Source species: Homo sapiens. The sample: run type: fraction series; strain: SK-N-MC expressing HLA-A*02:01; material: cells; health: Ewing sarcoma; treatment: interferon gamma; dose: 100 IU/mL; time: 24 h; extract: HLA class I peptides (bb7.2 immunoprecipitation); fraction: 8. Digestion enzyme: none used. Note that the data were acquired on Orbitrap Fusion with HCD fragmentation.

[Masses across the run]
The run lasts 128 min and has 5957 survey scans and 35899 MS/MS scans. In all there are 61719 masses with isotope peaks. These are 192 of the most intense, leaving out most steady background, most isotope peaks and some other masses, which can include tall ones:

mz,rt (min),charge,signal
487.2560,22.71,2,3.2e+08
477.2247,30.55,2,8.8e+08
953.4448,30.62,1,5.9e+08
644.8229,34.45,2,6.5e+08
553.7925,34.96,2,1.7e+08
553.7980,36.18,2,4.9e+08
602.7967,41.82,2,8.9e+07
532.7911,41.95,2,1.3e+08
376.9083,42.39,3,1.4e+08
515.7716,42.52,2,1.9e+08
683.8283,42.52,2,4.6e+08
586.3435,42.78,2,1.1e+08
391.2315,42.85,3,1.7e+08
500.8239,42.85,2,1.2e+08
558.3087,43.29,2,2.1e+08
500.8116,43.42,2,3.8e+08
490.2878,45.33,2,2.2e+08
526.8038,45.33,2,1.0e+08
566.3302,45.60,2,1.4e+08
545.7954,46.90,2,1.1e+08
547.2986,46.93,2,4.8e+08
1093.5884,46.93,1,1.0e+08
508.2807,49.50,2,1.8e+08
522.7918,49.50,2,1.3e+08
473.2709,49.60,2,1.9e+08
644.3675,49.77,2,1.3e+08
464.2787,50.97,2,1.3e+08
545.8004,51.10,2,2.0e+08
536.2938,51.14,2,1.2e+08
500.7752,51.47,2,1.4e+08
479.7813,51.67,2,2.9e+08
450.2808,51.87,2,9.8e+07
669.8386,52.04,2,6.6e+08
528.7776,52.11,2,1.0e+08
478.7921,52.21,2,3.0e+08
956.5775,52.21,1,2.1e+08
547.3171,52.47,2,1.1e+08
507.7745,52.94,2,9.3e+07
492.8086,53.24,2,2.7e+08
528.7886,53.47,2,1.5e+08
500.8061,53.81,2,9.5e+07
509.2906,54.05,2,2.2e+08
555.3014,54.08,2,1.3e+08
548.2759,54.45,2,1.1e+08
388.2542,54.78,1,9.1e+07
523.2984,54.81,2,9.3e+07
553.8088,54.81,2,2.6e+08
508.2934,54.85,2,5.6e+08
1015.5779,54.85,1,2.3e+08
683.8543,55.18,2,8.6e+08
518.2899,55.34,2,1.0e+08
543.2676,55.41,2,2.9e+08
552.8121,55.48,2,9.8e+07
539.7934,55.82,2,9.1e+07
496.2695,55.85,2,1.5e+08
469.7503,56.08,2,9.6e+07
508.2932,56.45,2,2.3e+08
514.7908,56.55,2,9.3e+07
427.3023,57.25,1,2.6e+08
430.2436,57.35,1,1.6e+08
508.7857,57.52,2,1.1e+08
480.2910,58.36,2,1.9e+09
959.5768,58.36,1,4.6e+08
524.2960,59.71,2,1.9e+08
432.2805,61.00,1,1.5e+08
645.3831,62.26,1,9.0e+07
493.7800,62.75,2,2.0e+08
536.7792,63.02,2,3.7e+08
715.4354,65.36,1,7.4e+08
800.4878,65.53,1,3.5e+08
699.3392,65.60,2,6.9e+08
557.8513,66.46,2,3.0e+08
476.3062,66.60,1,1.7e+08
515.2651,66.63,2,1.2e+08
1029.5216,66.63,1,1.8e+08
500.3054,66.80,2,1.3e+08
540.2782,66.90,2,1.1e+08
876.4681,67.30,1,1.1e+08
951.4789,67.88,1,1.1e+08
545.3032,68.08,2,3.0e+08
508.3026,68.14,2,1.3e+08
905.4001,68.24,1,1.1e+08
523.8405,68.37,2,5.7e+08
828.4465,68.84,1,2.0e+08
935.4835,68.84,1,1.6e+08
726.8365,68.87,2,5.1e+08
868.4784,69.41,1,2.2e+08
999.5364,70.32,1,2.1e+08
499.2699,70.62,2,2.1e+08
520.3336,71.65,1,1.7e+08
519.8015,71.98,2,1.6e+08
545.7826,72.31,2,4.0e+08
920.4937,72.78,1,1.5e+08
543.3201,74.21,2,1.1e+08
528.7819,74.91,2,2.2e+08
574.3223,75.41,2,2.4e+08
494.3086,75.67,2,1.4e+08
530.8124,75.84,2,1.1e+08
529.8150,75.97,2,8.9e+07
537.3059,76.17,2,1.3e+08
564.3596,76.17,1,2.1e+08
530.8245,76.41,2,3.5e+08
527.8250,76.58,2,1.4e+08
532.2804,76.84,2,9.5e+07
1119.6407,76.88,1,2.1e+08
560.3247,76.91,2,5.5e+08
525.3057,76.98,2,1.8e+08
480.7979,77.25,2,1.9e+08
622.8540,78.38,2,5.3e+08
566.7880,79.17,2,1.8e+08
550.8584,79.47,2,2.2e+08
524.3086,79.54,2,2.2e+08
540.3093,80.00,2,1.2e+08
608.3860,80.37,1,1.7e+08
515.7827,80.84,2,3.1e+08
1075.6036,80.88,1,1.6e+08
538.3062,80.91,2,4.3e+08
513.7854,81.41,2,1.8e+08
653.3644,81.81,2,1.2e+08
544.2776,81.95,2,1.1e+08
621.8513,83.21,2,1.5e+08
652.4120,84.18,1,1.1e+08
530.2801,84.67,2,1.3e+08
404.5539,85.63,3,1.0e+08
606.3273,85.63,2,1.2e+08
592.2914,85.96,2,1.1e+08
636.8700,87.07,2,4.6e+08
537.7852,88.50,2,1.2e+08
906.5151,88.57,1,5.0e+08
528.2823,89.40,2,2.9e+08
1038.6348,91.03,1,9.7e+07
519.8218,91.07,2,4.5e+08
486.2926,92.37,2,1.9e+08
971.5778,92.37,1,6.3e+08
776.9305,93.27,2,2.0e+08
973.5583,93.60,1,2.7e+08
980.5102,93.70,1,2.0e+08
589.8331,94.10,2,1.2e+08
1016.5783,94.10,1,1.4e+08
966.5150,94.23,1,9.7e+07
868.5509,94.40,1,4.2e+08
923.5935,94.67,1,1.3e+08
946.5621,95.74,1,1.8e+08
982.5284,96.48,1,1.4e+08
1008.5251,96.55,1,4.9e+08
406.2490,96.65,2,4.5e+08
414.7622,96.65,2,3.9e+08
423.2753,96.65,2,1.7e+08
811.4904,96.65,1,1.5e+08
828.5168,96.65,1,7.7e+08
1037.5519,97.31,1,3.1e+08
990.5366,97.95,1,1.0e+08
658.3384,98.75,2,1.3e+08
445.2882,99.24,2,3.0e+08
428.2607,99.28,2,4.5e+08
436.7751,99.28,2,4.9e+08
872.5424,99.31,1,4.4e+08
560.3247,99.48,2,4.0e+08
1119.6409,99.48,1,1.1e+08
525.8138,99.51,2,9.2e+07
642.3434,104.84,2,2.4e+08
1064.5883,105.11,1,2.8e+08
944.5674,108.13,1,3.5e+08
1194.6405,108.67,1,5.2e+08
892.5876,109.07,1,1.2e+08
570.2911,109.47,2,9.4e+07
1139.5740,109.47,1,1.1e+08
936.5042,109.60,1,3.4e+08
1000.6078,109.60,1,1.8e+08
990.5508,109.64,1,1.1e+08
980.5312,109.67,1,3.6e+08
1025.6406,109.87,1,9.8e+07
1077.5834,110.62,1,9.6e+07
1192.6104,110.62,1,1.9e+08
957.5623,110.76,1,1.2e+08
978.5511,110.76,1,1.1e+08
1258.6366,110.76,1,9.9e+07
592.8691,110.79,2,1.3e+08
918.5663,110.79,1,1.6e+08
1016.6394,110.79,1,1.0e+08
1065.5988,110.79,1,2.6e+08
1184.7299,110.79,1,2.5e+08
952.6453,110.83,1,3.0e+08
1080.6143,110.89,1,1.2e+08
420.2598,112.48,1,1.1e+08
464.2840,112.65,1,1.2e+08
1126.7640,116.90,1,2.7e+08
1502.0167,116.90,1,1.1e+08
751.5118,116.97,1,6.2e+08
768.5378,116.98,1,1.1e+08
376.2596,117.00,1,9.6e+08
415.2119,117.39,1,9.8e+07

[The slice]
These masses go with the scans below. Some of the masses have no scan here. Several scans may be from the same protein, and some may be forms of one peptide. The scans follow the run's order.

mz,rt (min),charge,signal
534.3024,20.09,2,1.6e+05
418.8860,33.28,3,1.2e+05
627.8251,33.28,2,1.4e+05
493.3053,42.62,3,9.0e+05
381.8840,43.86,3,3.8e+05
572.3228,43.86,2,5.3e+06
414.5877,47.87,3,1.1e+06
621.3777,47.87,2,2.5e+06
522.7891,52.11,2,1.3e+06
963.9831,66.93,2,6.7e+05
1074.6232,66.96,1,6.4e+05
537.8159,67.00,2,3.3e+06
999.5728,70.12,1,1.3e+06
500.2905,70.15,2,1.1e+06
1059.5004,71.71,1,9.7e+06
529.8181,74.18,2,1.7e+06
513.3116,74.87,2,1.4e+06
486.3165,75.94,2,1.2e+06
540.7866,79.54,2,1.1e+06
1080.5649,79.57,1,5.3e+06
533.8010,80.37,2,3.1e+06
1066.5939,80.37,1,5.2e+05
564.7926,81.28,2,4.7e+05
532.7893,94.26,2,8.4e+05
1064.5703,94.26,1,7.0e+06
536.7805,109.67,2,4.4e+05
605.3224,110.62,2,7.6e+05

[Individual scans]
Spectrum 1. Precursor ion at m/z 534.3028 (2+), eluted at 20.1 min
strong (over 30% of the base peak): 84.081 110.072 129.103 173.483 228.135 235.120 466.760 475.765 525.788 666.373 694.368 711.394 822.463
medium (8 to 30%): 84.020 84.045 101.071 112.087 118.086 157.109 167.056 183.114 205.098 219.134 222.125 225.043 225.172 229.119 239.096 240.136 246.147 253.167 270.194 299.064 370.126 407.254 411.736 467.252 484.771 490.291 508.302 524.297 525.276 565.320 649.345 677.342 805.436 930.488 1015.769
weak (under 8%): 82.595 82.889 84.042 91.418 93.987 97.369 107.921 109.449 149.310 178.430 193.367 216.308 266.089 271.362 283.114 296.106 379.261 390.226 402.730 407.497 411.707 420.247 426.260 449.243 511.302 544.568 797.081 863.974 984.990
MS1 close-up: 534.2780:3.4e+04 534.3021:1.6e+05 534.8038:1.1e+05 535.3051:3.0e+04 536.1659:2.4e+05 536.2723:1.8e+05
Peak identities:
y1 +V 118.086
y2 +Q 246.147
b2 +RL 270.194
b3 +H 407.254
b4 +T 508.302
b5 +G 565.320
b6 +E 694.368
b7 +K 822.463
b7 2+ 411.736
b8 2+ +Q 475.765
y2-H2O 228.135
y2-NH3 229.119
b2-NH3 253.167
b3-NH3 390.226
b4-H2O 490.291
b6-NH3 677.342
b7-NH3 805.436
b7-H2O 2+ 402.730
b8-H2O 2+ 466.760
b8-NH3 2+ 467.252
a3 379.261
a6 666.373
parent-NH3 2+ 525.788
imm E-H2O 84.045
imm K-NH3 84.081
imm Q 101.071
imm H 110.072
imm R-NH3 112.087
Sequence: RLHTGEKQV - 0.99
From: Zinc finger protein 761 (ZNF761, Q86XN6)

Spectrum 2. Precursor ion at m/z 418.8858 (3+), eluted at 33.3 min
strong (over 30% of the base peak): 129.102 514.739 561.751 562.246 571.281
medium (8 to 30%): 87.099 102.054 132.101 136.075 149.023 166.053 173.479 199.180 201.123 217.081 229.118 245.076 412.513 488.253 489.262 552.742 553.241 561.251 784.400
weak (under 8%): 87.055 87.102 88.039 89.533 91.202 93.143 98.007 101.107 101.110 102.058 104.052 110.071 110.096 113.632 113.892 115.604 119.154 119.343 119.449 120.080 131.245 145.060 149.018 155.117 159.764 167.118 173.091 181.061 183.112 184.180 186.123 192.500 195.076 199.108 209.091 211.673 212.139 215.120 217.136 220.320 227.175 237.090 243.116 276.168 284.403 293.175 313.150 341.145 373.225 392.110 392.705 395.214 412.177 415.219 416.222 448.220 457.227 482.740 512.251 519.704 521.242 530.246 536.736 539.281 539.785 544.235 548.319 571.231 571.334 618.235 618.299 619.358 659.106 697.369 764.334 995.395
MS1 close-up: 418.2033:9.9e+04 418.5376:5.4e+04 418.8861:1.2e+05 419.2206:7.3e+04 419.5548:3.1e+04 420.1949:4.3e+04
Peak identities:
y1 +M[Oxidation] 166.053
y2 +A 237.090
y4 +KF 512.251
y6 +GK 697.369
y7 +S 784.400
y7 2+ 392.705
y8 2+ +E 457.227
y9 2+ +D 514.739
y10 2+ +L 571.281
b2 +IL 227.175
y2-CH4SO 173.091
y8-H2O 2+ 448.220
y9-CH4SO 2+ 482.740
y10-CH4SO 2+ 539.281
a2 199.180
imm D 88.039
imm K 101.107
imm E 102.054
imm M 104.052
imm F 120.080
y10-CH4SO 2+ M+1 539.785
Sequence: ILDESGKKFAM[Oxidation] - 0.99
From: Protein disulfide-isomerase A4 (PDIA4, P13667)

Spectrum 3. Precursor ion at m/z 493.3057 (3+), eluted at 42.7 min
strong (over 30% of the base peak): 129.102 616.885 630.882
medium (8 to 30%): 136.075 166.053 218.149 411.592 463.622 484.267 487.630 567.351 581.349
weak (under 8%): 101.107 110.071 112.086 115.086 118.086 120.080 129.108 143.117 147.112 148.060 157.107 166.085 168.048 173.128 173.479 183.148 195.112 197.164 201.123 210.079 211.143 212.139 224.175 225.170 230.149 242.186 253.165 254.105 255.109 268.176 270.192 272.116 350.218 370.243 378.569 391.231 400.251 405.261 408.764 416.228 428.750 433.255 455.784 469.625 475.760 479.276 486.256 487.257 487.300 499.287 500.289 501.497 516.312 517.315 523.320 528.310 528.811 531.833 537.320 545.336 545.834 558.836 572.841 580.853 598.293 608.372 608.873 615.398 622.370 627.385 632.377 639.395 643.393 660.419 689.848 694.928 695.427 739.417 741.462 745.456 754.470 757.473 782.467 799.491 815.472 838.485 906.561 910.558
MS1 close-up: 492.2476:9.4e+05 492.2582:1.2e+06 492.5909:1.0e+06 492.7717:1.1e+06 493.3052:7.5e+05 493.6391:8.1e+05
Peak identities:
y2 +KA 218.149
b2 +RL 270.192
b3 +Y 433.255
b5 +PL 643.393
b6 +R 799.491
b6 2+ 400.251
b8 2+ +KY 545.834
b9 2+ +A 581.349
b10 2+ +V 630.882
b11 2+ +K 694.928
y2-NH3 201.123
y4-H2O 370.243
b2-NH3 253.165
b3-NH3 416.228
b6-NH3 782.467
b7-NH3 910.558
b7-NH3 2+ 455.784
b8-NH3 2+ 537.320
b9-NH3 2+ 572.841
b10-NH3 2+ 622.370
a3 405.261
a5 615.398
parent-H2O 3+ 487.300
parent-NH3 3+ 487.630
imm K 101.107
imm R-NH3 112.086
imm Y 136.075
b11 2+ M+1 695.427
Sequence: RLYPLRKYAVKA - 0.99
From: Large ribosomal subunit protein uL29 (RPL35, P42766)

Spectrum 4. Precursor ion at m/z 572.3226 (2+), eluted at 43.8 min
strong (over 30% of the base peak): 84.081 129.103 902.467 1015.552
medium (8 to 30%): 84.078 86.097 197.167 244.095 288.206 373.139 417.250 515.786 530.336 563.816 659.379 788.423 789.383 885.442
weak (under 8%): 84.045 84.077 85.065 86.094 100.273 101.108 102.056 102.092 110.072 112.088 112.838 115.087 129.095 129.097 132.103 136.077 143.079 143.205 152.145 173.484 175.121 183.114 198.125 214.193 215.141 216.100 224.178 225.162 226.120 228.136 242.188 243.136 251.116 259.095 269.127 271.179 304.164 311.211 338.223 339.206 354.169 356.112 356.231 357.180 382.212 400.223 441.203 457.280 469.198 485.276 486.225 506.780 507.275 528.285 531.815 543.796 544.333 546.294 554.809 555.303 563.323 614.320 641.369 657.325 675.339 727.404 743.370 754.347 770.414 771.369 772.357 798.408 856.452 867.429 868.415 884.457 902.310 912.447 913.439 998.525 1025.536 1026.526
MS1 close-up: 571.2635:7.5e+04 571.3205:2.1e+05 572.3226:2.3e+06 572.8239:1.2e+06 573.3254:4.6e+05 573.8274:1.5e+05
Peak identities:
y1 +L 132.103
y2 +R 288.206
y3 +E 417.250
y4 +I 530.336
y5 +E 659.379
y6 +E 788.423
y7 +N 902.467
y8 +L 1015.552
b2 +KL 242.188
b3 +N 356.231
b4 +E 485.276
b5 +E 614.320
b6 +I 727.404
b7 +E 856.452
b8 2+ +R 506.780
y2-NH3 271.179
y3-NH3 400.223
y5-H2O 641.369
y6-H2O 770.414
y7-H2O 884.457
y7-NH3 885.442
y8-NH3 998.525
b2-H2O 224.178
b2-NH3 225.162
b3-H2O 338.223
b3-NH3 339.206
a1 101.108
a2 214.193
a4 457.280
parent-H2O 2+ 563.323
parent-NH3 2+ 563.816
EI-CO internal 215.141
NE-CO internal 216.100
LN internal 228.136
EI internal 243.136
NE internal 244.095
EE internal 259.095
LNE internal 357.180
NEE internal 373.139
LNEE internal 486.225
EIER internal 528.285
imm E-H2O 84.045
imm K-NH3 84.081
imm L/I 86.097
imm E 102.056
imm R-NH3 112.088
Sequence: KLNEEIERL - 0.99
From: Serine/threonine-protein kinase MRCK beta (CDC42BPB, Q9Y5S2)

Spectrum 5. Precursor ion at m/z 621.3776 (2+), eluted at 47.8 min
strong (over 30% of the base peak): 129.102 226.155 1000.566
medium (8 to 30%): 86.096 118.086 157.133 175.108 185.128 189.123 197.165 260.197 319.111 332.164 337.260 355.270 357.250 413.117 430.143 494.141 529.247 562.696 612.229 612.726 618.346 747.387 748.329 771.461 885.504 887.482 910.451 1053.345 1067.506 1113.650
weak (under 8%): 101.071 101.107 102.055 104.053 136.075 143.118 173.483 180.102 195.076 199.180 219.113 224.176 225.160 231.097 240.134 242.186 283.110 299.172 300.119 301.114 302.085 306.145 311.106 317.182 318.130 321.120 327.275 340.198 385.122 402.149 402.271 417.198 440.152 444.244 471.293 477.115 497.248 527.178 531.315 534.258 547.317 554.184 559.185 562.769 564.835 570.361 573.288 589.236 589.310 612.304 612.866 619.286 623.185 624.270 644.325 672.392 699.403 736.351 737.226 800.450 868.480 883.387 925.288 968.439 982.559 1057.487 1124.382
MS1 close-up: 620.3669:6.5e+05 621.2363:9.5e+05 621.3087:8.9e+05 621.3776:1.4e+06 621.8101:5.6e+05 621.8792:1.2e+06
Peak identities:
y2 +KL 260.197
y3 +P 357.250
y4 +N 471.293
y5 +V 570.361
y6 +E 699.403
y7 +T 800.450
y8 +S 887.482
y8 2+ 444.244
y9 +I 1000.566
y10 +L 1113.650
b2 +KL 242.186
b3 +I 355.270
b6 +STE 672.392
b7 +V 771.461
b8 +N 885.504
b9 +P 982.559
b2-H2O 224.176
b2-NH3 225.160
b3-H2O 337.260
b8-NH3 868.480
b10-NH3 2+ 547.317
a1 101.107
a3 327.275
parent-NH3 2+ 612.866
STE-H2O internal 300.119
STE internal 318.130
NPK internal 340.198
STEV internal 417.198
imm L/I 86.096
imm E 102.055
Sequence: KLISTEVNPKL - 0.99
From: Protein cramped-like (CRAMP1, Q96RY5)
Likely co-fragmented peptide: ALM[Oxidation]YESEKVGV, charge 2, m/z 621.31; its peaks: y1 118.086, y2 175.108, b2 185.128, b3 332.164, y4 402.271, y5 531.315, y6 618.346, b5 624.270, y7 747.387, y8 910.451, b8 968.439, y9 1057.487, b9 1067.506

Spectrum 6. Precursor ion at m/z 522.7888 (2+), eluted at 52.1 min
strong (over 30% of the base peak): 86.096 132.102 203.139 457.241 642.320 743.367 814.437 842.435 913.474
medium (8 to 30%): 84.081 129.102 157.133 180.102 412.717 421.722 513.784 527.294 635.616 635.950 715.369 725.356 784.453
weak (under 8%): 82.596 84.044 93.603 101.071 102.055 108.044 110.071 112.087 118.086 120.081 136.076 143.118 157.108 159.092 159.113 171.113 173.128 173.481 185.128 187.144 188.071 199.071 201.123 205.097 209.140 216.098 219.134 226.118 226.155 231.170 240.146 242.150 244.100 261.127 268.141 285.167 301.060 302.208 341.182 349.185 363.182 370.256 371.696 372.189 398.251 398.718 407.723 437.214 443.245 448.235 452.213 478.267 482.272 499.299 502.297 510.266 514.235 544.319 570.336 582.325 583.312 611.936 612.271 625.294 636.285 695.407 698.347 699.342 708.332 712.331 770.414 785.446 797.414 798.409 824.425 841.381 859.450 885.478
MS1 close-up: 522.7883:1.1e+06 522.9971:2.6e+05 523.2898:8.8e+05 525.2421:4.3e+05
Peak identities:
y1 +L 132.102
y2 +A 203.139
y3 +V 302.208
b2 +RQ 285.167
b3 +L 398.251
b4 +E 527.294
b5 +D 642.320
b6 +T 743.367
b6 2+ 372.189
b7 +V 842.435
b7 2+ 421.722
b8 +A 913.474
b8 2+ 457.241
y2-H2O 185.128
b2-NH3 268.141
b4-NH3 510.266
b5-NH3 625.294
b6-H2O 725.356
b6-H2O 2+ 363.182
b7-H2O 824.425
b7-H2O 2+ 412.717
b8-H2O 2+ 448.235
a3 370.256
a4 499.299
a6 715.369
a7 814.437
a8 885.478
parent-H2O 2+ 513.784
VA-CO internal 143.118
VA internal 171.113
TV-CO internal 173.128
TV internal 201.123
QL internal 242.150
imm E-H2O 84.044
imm L/I 86.096
imm Q 101.071
imm E 102.055
imm R-NH3 112.087
Sequence: RQLEDTVAL - 0.99
From: Serine/threonine-protein kinase MRCK beta (CDC42BPB, Q9Y5S2)

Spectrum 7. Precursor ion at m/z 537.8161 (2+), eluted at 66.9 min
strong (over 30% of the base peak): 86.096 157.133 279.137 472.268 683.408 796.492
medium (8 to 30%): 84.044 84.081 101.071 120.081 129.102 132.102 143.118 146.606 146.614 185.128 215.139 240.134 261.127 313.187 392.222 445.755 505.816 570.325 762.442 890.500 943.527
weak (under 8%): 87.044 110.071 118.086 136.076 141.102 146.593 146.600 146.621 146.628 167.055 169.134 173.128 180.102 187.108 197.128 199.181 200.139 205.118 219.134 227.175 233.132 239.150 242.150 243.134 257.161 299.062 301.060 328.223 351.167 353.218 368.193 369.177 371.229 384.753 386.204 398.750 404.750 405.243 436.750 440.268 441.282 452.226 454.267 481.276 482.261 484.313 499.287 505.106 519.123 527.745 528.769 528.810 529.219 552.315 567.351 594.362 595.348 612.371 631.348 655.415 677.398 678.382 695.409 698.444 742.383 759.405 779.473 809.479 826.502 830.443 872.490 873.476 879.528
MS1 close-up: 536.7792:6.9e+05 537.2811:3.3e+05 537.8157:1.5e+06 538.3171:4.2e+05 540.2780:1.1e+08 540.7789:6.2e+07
Peak identities:
y1 +L 132.102
y2 +M[Oxidation] 279.137
y3 +L 392.222
y6 +KEI 762.442
y7 +Q 890.500
y7 2+ 445.755
b2 +AL 185.128
b3 +Q 313.187
b4 +K 441.282
b5 +E 570.325
b6 +I 683.408
b7 +L 796.492
b7 2+ 398.750
b8 +M[Oxidation] 943.527
b8 2+ 472.268
y2-CH4SO 215.139
y2-H2O 261.127
y3-CH4SO 328.223
y6-CH4SO 698.444
y7-CH4SO 826.502
y7-H2O 872.490
y7-NH3 873.476
y7-H2O 2+ 436.750
b5-H2O 552.315
b7-NH3 779.473
b8-CH4SO 879.528
a2 157.133
a6 655.415
parent-CH4SO 2+ 505.816
parent-H2O 2+ 528.810
IL-CO internal 199.181
IL internal 227.175
LQ internal 242.150
EI internal 243.134
QK internal 257.161
KEI-H2O internal 353.218
QKE-H2O internal 368.193
KEI internal 371.229
QKE internal 386.204
KEIL internal 484.313
LQKE internal 499.287
imm E-H2O 84.044
imm K-NH3 84.081
imm L/I 86.096
imm Q 101.071
Sequence: ALQKEILM[Oxidation]L - 0.99
From: Serine/threonine-protein kinase MRCK beta (CDC42BPB, Q9Y5S2)

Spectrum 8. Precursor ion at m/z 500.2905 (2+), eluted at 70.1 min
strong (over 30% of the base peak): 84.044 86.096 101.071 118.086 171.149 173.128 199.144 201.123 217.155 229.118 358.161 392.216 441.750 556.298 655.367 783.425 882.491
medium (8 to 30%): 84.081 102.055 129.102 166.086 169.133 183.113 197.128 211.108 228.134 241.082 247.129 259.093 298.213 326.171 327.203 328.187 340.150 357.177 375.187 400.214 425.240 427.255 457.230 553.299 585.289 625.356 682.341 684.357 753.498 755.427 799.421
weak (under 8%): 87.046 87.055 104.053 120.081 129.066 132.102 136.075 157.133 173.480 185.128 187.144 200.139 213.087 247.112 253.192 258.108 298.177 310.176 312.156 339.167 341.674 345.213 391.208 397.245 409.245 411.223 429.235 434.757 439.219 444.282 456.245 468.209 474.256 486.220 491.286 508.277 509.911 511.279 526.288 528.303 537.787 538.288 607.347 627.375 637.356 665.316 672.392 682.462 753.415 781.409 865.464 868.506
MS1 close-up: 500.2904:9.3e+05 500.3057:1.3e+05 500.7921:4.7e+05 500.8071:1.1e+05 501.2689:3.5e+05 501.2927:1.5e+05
Peak identities:
y1 +V 118.086
y2 +V 217.155
y3 +Q 345.213
y4 +V 444.282
b2 +VV 199.144
b3 +V 298.213
b4 +E 427.255
b5 +E 556.298
b6 +V 655.367
b7 +Q 783.425
b8 +V 882.491
y3-H2O 327.203
y3-NH3 328.187
y6-H2O 684.357
b4-H2O 409.245
b5-H2O 538.288
b6-H2O 637.356
b8-NH3 865.464
a2 171.149
a5 528.303
a6 627.375
a7 755.427
parent-H2O 2+ 491.286
EVQ-H2O internal 339.167
VEE-H2O internal 340.150
EVQ internal 357.177
VEE internal 358.161
EVQV internal 456.245
VVEE internal 457.230
EEVQ internal 486.220
imm E-H2O 84.044
imm Q 101.071
imm E 102.055
Sequence: VVVEEVQVV - 0.99
From: (E3-independent) E2 ubiquitin-conjugating enzyme (UBE2O, Q9C0C9)
Likely co-fragmented peptide: SLPVEVQEV, charge 2, m/z 500.27; its peaks: b2 201.123, y2 247.129, b3 298.177, y3 375.187, b4 397.245, y4 474.256, b5 526.288, b6 625.356, b7 753.415, y7 799.421

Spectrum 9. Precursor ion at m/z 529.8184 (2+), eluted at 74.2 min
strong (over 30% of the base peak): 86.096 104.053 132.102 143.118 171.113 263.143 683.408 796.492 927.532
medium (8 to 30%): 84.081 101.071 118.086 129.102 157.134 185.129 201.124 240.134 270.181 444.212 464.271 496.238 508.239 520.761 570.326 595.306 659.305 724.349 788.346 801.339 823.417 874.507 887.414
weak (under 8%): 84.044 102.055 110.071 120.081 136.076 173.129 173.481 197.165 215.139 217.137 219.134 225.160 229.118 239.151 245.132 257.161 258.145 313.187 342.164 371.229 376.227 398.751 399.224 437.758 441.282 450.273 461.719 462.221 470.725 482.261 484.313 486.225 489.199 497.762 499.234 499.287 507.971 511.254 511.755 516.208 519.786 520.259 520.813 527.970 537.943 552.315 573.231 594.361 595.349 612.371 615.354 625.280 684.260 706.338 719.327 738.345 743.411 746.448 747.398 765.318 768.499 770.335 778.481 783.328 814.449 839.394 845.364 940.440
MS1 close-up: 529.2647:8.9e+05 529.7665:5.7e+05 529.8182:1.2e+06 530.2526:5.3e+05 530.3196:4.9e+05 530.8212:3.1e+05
Against scan 7, this peptide measures about 16.00 Da lighter. Recurring here: that scan's b2, b3, b4, b5, b6, b7, b7 2+ and y1. Shifted by that mass, divided by the ion's charge: scan 7's b8 to 927.532, b8 2+ to 464.271, y2 to 263.143, y3 to 376.227, y6 to 746.448.
Peak identities:
y1 +L 132.102
y2 +M 263.143
y3 +L 376.227
y6 +KEI 746.448
y7 +Q 874.507
y7 2+ 437.758
b2 +AL 185.129
b3 +Q 313.187
b4 +K 441.282
b5 +E 570.326
b6 +I 683.408
b7 +L 796.492
b7 2+ 398.751
b8 +M 927.532
b8 2+ 464.271
y2-H2O 245.132
b5-H2O 552.315
b7-H2O 778.481
a2 157.134
a7 768.499
parent-H2O 2+ 520.813
KE-H2O internal 240.134
QK internal 257.161
KE internal 258.145
KEI internal 371.229
KEIL internal 484.313
LQKE internal 499.287
imm E-H2O 84.044
imm K-NH3 84.081
imm L/I 86.096
imm Q 101.071
imm E 102.055
imm M 104.053
Sequence: ALQKEILML - 0.99
From: Serine/threonine-protein kinase MRCK beta (CDC42BPB, Q9Y5S2)

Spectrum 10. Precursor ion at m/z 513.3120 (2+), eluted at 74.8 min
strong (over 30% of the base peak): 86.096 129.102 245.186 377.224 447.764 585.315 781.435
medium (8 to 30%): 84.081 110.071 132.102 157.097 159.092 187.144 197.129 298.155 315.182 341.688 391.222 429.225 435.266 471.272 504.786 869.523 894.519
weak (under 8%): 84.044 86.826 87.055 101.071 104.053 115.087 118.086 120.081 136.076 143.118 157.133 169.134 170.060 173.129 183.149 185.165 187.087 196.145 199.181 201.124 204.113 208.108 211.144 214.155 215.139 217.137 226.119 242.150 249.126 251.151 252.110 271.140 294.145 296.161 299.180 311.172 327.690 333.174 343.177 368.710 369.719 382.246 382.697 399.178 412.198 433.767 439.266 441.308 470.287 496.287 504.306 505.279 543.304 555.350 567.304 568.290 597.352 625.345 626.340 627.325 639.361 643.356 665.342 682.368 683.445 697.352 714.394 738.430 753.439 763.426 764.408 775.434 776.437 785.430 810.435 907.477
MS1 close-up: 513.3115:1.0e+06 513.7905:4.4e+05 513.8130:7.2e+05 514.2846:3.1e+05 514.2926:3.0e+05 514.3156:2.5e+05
Peak identities:
y1 +L 132.102
y2 +L 245.186
y4 +PV 441.308
y5 +N 555.350
y6 +K 683.445
y7 +W 869.523
y7 2+ 435.266
b2 +GV 157.097
b3 +W 343.177
b4 +K 471.272
b5 +N 585.315
b6 +P 682.368
b6 2+ 341.688
b7 +V 781.435
b7 2+ 391.222
b8 +L 894.519
b8 2+ 447.764
b5-H2O 567.304
b5-NH3 568.290
b6-NH3 665.342
b6-NH3 2+ 333.174
b7-H2O 763.426
b7-NH3 764.408
a2 129.102
a3 315.182
a7 753.439
parent-H2O 2+ 504.306
PV-CO internal 169.134
PV internal 197.129
NPV internal 311.172
WKN internal 429.225
KNPV internal 439.266
imm K-NH3 84.081
imm L/I 86.096
imm N 87.055
imm W 159.092
Sequence: GVWKNPVLL - 0.99
From: Zinc finger protein Rlf (RLF, Q13129)

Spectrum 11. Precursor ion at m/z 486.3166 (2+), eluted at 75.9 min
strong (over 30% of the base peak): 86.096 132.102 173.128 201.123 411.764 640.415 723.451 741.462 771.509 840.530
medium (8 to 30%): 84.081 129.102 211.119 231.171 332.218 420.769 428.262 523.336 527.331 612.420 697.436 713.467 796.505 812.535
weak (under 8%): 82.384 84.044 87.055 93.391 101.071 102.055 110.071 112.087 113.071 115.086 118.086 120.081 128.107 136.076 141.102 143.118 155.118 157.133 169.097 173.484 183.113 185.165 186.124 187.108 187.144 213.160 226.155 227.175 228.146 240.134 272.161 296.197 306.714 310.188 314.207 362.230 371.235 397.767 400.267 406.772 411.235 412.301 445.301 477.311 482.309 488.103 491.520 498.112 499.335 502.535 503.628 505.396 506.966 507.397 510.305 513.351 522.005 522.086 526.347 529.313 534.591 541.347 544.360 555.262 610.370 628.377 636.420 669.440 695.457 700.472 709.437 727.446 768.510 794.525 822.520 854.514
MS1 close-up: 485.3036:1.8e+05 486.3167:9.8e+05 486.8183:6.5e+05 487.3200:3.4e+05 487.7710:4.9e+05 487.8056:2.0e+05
Peak identities:
y1 +I 132.102
y2 +V 231.171
y3 +T 332.218
y4 +L 445.301
y6 +RV 700.472
y7 +A 771.509
b2 +SI 201.123
b3 +A 272.161
b4 +R 428.262
b5 +V 527.331
b6 +L 640.415
b7 +T 741.462
b7 2+ 371.235
b8 +V 840.530
b8 2+ 420.769
y2-H2O 213.160
y3-H2O 314.207
b2-H2O 183.113
b4-NH3 411.235
b5-NH3 510.305
b7-H2O 723.451
b7-H2O 2+ 362.230
b8-H2O 822.520
b8-H2O 2+ 411.764
a2 173.128
a4 400.267
a5 499.335
a6 612.420
a7 713.467
a8 812.535
parent-H2O 2+ 477.311
AR internal 228.146
imm L/I 86.096
imm R-NH3 112.087
Sequence: SIARVLTVI - 0.99
From: Large ribosomal subunit protein uL29 (RPL35, P42766)

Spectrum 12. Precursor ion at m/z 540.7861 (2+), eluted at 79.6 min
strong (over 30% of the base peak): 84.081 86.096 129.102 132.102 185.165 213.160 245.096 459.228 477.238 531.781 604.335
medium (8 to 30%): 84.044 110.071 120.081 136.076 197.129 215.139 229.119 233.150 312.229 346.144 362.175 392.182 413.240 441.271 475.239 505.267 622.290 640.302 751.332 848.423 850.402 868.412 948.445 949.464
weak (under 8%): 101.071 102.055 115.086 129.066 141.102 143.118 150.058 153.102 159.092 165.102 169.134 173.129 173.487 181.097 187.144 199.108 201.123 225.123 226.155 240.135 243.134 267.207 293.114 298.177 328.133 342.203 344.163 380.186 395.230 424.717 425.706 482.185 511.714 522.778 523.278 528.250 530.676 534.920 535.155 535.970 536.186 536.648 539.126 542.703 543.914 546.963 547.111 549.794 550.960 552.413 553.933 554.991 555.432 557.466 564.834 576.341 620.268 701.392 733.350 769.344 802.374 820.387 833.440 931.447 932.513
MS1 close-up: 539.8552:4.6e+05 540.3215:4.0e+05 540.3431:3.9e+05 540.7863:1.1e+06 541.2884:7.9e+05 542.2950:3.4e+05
Peak identities:
y1 +L 132.102
y2 +T 233.150
y3 +M[Oxidation] 380.186
y4 +P 477.238
y5 +Y 640.302
y6 +E 769.344
y7 +V 868.412
b2 +VL 213.160
b3 +V 312.229
b4 +E 441.271
b5 +Y 604.335
b6 +P 701.392
b7 +M[Oxidation] 848.423
b8 +T 949.464
y2-H2O 215.139
y3-H2O 362.175
y4-CH4SO 413.240
y4-H2O 459.228
y5-H2O 622.290
y6-H2O 751.332
y7-H2O 850.402
a2 185.165
a5 576.341
parent-H2O 2+ 531.781
VE-CO internal 201.123
VE internal 229.119
PM[Oxidation] internal 245.096
EY internal 293.114
PM[Oxidation]T-H2O internal 328.133
LVE internal 342.203
PM[Oxidation]T internal 346.144
VEY internal 392.182
LVEY internal 505.267
imm E-H2O 84.044
imm L/I 86.096
imm E 102.055
imm Y 136.076
Sequence: VLVEYPM[Oxidation]TL - 0.99
From: Biliverdin reductase A (BLVRA, P53004)

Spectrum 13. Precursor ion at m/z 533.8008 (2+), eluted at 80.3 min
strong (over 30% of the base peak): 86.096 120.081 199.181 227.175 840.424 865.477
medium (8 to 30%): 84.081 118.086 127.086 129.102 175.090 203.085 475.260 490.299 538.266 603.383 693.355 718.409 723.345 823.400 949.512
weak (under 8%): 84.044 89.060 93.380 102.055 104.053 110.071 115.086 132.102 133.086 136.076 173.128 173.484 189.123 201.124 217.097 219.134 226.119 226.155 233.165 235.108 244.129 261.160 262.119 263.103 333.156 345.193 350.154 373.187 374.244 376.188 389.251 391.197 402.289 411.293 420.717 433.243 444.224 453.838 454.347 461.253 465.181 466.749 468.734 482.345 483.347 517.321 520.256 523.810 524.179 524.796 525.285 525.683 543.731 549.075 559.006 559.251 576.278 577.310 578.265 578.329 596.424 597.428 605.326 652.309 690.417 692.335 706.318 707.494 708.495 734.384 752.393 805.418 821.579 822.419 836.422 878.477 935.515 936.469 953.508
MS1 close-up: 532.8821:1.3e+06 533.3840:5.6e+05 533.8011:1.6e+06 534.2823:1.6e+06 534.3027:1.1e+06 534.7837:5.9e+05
Peak identities:
y1 +V 118.086
y2 +A 189.123
y5 +KFN 578.329
y6 +D 693.355
y7 +F 840.424
y7 2+ 420.717
y8 +L 953.508
b2 +LL 227.175
b3 +F 374.244
b7 878.477
b8 +A 949.512
b8 2+ 475.260
y7-H2O 822.419
y7-NH3 823.400
b8-NH3 2+ 466.749
a2 199.181
parent-H2O 2+ 524.796
parent-NH3 2+ 525.285
LF-CO internal 233.165
FD-CO internal 235.108
DK internal 244.129
LF internal 261.160
FN internal 262.119
FD internal 263.103
FNA internal 333.156
LFD internal 376.188
FDK internal 391.197
KFNA internal 461.253
FDKF internal 538.266
imm K-NH3 84.081
imm L/I 86.096
imm F 120.081
Sequence: LLFDKFNAV - 0.99
From: Exocyst complex component 4 (EXOC4, Q96A65)
Likely co-fragmented peptide: AMFDLTTRL, charge 2, m/z 534.28; its peaks: y1 132.102, b2 203.085, b3 350.154, y3 389.251, b4 465.181, y4 490.299, b5 578.265, y5 603.383, y6 718.409, y7 865.477

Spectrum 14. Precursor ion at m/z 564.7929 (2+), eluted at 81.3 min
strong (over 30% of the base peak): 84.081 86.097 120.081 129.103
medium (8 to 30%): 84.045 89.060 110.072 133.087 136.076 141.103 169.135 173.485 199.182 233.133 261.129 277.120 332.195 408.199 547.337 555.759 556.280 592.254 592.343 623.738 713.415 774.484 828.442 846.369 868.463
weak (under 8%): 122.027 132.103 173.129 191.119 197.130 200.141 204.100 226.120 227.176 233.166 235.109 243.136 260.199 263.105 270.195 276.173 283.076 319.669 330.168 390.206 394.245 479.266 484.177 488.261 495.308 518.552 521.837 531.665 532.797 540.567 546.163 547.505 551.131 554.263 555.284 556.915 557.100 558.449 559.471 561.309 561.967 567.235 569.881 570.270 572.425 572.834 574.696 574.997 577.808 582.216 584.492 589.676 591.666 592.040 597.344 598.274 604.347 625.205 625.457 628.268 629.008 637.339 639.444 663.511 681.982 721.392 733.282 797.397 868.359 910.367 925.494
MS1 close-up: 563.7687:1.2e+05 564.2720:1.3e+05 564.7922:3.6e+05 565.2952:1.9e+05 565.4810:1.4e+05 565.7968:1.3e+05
Peak identities:
y2 +NA 204.100
y3 +K 332.195
y4 +F 479.266
y6 +EL 721.392
y7 +F 868.463
b2 +M[Oxidation]L 261.129
b3 +F 408.199
b6 +ELF 797.397
b7 +K 925.494
b2-CH4SO 197.130
a2 233.133
parent-CH4SO 2+ 532.797
parent-NH3 2+ 556.280
LFE internal 390.206
imm E-H2O 84.045
imm K-NH3 84.081
imm L/I 86.097
imm F 120.081
Sequence: M[Oxidation]LFELFKNA - 0.99
From: [Pyruvate dehydrogenase (acetyl-transferring)] kinase isozyme 2, mitochondrial (PDK2, Q15119) (or a close relative)

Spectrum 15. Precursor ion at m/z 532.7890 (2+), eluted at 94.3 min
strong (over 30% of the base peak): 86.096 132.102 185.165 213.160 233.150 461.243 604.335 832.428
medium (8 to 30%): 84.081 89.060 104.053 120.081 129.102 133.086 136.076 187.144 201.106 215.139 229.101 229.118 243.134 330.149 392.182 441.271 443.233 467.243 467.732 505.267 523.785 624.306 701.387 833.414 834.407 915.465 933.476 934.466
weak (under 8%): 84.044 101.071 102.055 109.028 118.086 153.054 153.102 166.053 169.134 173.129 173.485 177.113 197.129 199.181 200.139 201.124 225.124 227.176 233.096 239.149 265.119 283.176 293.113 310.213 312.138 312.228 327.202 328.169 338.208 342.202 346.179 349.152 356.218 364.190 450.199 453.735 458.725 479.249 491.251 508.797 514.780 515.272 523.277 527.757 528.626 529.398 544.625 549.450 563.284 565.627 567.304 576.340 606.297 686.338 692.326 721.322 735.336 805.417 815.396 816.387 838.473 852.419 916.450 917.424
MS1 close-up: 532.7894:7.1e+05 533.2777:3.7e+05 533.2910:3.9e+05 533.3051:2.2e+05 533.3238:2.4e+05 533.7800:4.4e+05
Against scan 12, the neutral mass is about 15.99 Da lighter. The peaks in common include that scan's b2, b3, b4, b5, b6, y1 and y2. Shifted by that mass: that scan's b7 to 832.428, b8 to 933.476, y3 to 364.190, y4 to 461.243, y5 to 624.306.
Peak identities:
y1 +L 132.102
y2 +T 233.150
y3 +M 364.190
y4 +P 461.243
y5 +Y 624.306
y7 +VE 852.419
b2 +VL 213.160
b3 +V 312.228
b4 +E 441.271
b5 +Y 604.335
b6 +P 701.387
b7 +M 832.428
b8 +T 933.476
y2-H2O 215.139
y3-H2O 346.179
y4-H2O 443.233
y5-H2O 606.297
y6-H2O 735.336
y7-H2O 834.407
b8-H2O 915.465
a2 185.165
a5 576.340
parent-H2O 2+ 523.785
PM-CO internal 201.106
VE-CO internal 201.124
PM internal 229.101
VE internal 229.118
MT internal 233.096
EY-CO internal 265.119
EY internal 293.113
PMT-H2O internal 312.138
PMT internal 330.149
LVE internal 342.202
VEY internal 392.182
LVEY internal 505.267
imm E-H2O 84.044
imm L/I 86.096
imm E 102.055
imm M 104.053
imm Y 136.076
Sequence: VLVEYPMTL - 0.99
From: Biliverdin reductase A (BLVRA, P53004)

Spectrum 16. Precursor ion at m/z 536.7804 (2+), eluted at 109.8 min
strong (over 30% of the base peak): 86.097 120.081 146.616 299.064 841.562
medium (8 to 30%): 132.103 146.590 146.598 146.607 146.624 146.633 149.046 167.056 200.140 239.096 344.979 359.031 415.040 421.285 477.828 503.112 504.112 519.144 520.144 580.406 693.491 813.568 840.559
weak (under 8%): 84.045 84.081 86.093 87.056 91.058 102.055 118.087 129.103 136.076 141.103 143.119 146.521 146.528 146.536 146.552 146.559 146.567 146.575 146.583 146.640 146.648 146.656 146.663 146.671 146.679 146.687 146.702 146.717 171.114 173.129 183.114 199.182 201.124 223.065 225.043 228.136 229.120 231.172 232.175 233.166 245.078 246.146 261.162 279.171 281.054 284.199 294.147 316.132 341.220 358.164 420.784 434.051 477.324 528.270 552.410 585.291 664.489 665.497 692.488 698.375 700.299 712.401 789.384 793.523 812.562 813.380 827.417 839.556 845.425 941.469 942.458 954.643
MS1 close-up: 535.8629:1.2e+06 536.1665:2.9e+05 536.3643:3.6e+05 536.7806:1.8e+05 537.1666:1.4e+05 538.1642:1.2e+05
Peak identities:
y1 +I 132.103
y2 +N 246.146
y7 845.425
b2 +NL 228.136
b3 +L 341.220
b5 +DE 585.291
b6 +I 698.375
b7 +E 827.417
b8 +N 941.469
y2-NH3 229.120
y3-NH3 358.164
a1 87.056
a2 200.140
parent-NH3 2+ 528.270
imm E-H2O 84.045
imm L/I 86.097
imm E 102.055
Sequence: NLLDEIENI - 0.95
From: Exocyst complex component 4 (EXOC4, Q96A65)

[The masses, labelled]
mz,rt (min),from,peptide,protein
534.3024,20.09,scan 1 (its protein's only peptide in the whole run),RLHTGEKQV,ZNF761 (rests on one peptide)
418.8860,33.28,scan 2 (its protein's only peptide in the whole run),ILDESGKKFAM[Oxidation],PDIA4 (rests on one peptide)
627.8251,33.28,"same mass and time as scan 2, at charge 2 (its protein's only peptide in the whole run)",ILDESGKKFAM[Oxidation],PDIA4 (rests on one peptide)
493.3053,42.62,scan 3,RLYPLRKYAVKA,RPL35
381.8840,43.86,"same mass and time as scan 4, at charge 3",KLNEEIERL,CDC42BPB
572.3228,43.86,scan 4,KLNEEIERL,CDC42BPB
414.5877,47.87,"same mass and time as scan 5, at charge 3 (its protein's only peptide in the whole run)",KLISTEVNPKL,CRAMP1 (rests on one peptide)
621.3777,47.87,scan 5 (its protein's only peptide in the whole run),KLISTEVNPKL,CRAMP1 (rests on one peptide)
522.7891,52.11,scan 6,RQLEDTVAL,CDC42BPB
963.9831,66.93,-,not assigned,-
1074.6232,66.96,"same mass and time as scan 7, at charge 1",ALQKEILM[Oxidation]L,CDC42BPB
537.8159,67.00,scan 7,ALQKEILM[Oxidation]L,CDC42BPB
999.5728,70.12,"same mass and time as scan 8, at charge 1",VVVEEVQVV,UBE2O
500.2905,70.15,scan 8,VVVEEVQVV,UBE2O
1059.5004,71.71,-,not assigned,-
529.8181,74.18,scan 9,ALQKEILML,CDC42BPB
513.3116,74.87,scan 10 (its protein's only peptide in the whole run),GVWKNPVLL,RLF (rests on one peptide)
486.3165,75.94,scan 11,SIARVLTVI,RPL35
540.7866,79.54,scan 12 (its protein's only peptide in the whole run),VLVEYPM[Oxidation]TL,BLVRA (rests on one peptide)
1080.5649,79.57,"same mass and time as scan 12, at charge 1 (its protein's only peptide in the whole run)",VLVEYPM[Oxidation]TL,BLVRA (rests on one peptide)
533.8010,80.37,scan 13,LLFDKFNAV,EXOC4
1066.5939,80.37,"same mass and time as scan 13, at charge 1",LLFDKFNAV,EXOC4
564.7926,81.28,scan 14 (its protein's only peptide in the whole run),M[Oxidation]LFELFKNA,PDK2 (or a close relative) (rests on one peptide)
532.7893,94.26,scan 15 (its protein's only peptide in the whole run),VLVEYPMTL,BLVRA (rests on one peptide)
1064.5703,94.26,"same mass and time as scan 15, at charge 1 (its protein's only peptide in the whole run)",VLVEYPMTL,BLVRA (rests on one peptide)
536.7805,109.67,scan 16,NLLDEIENI,EXOC4
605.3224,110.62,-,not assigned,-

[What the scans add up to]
- Scans 3 and 11: 2 peptides of Large ribosomal subunit protein uL29 (RPL35, P42766). These scans cover residues 53-61 and 112-123 of its 123 residues.
- Scans 4, 6, 7 and 9: 3 peptides of Serine/threonine-protein kinase MRCK beta (CDC42BPB, Q9Y5S2). These scans cover residues 489-497, 509-517 and 728-736 of its 1711 residues.
- Scans 13 and 16: 2 peptides of Exocyst complex component 4 (EXOC4, Q96A65). These scans cover residues 126-134 and 344-352 of its 974 residues.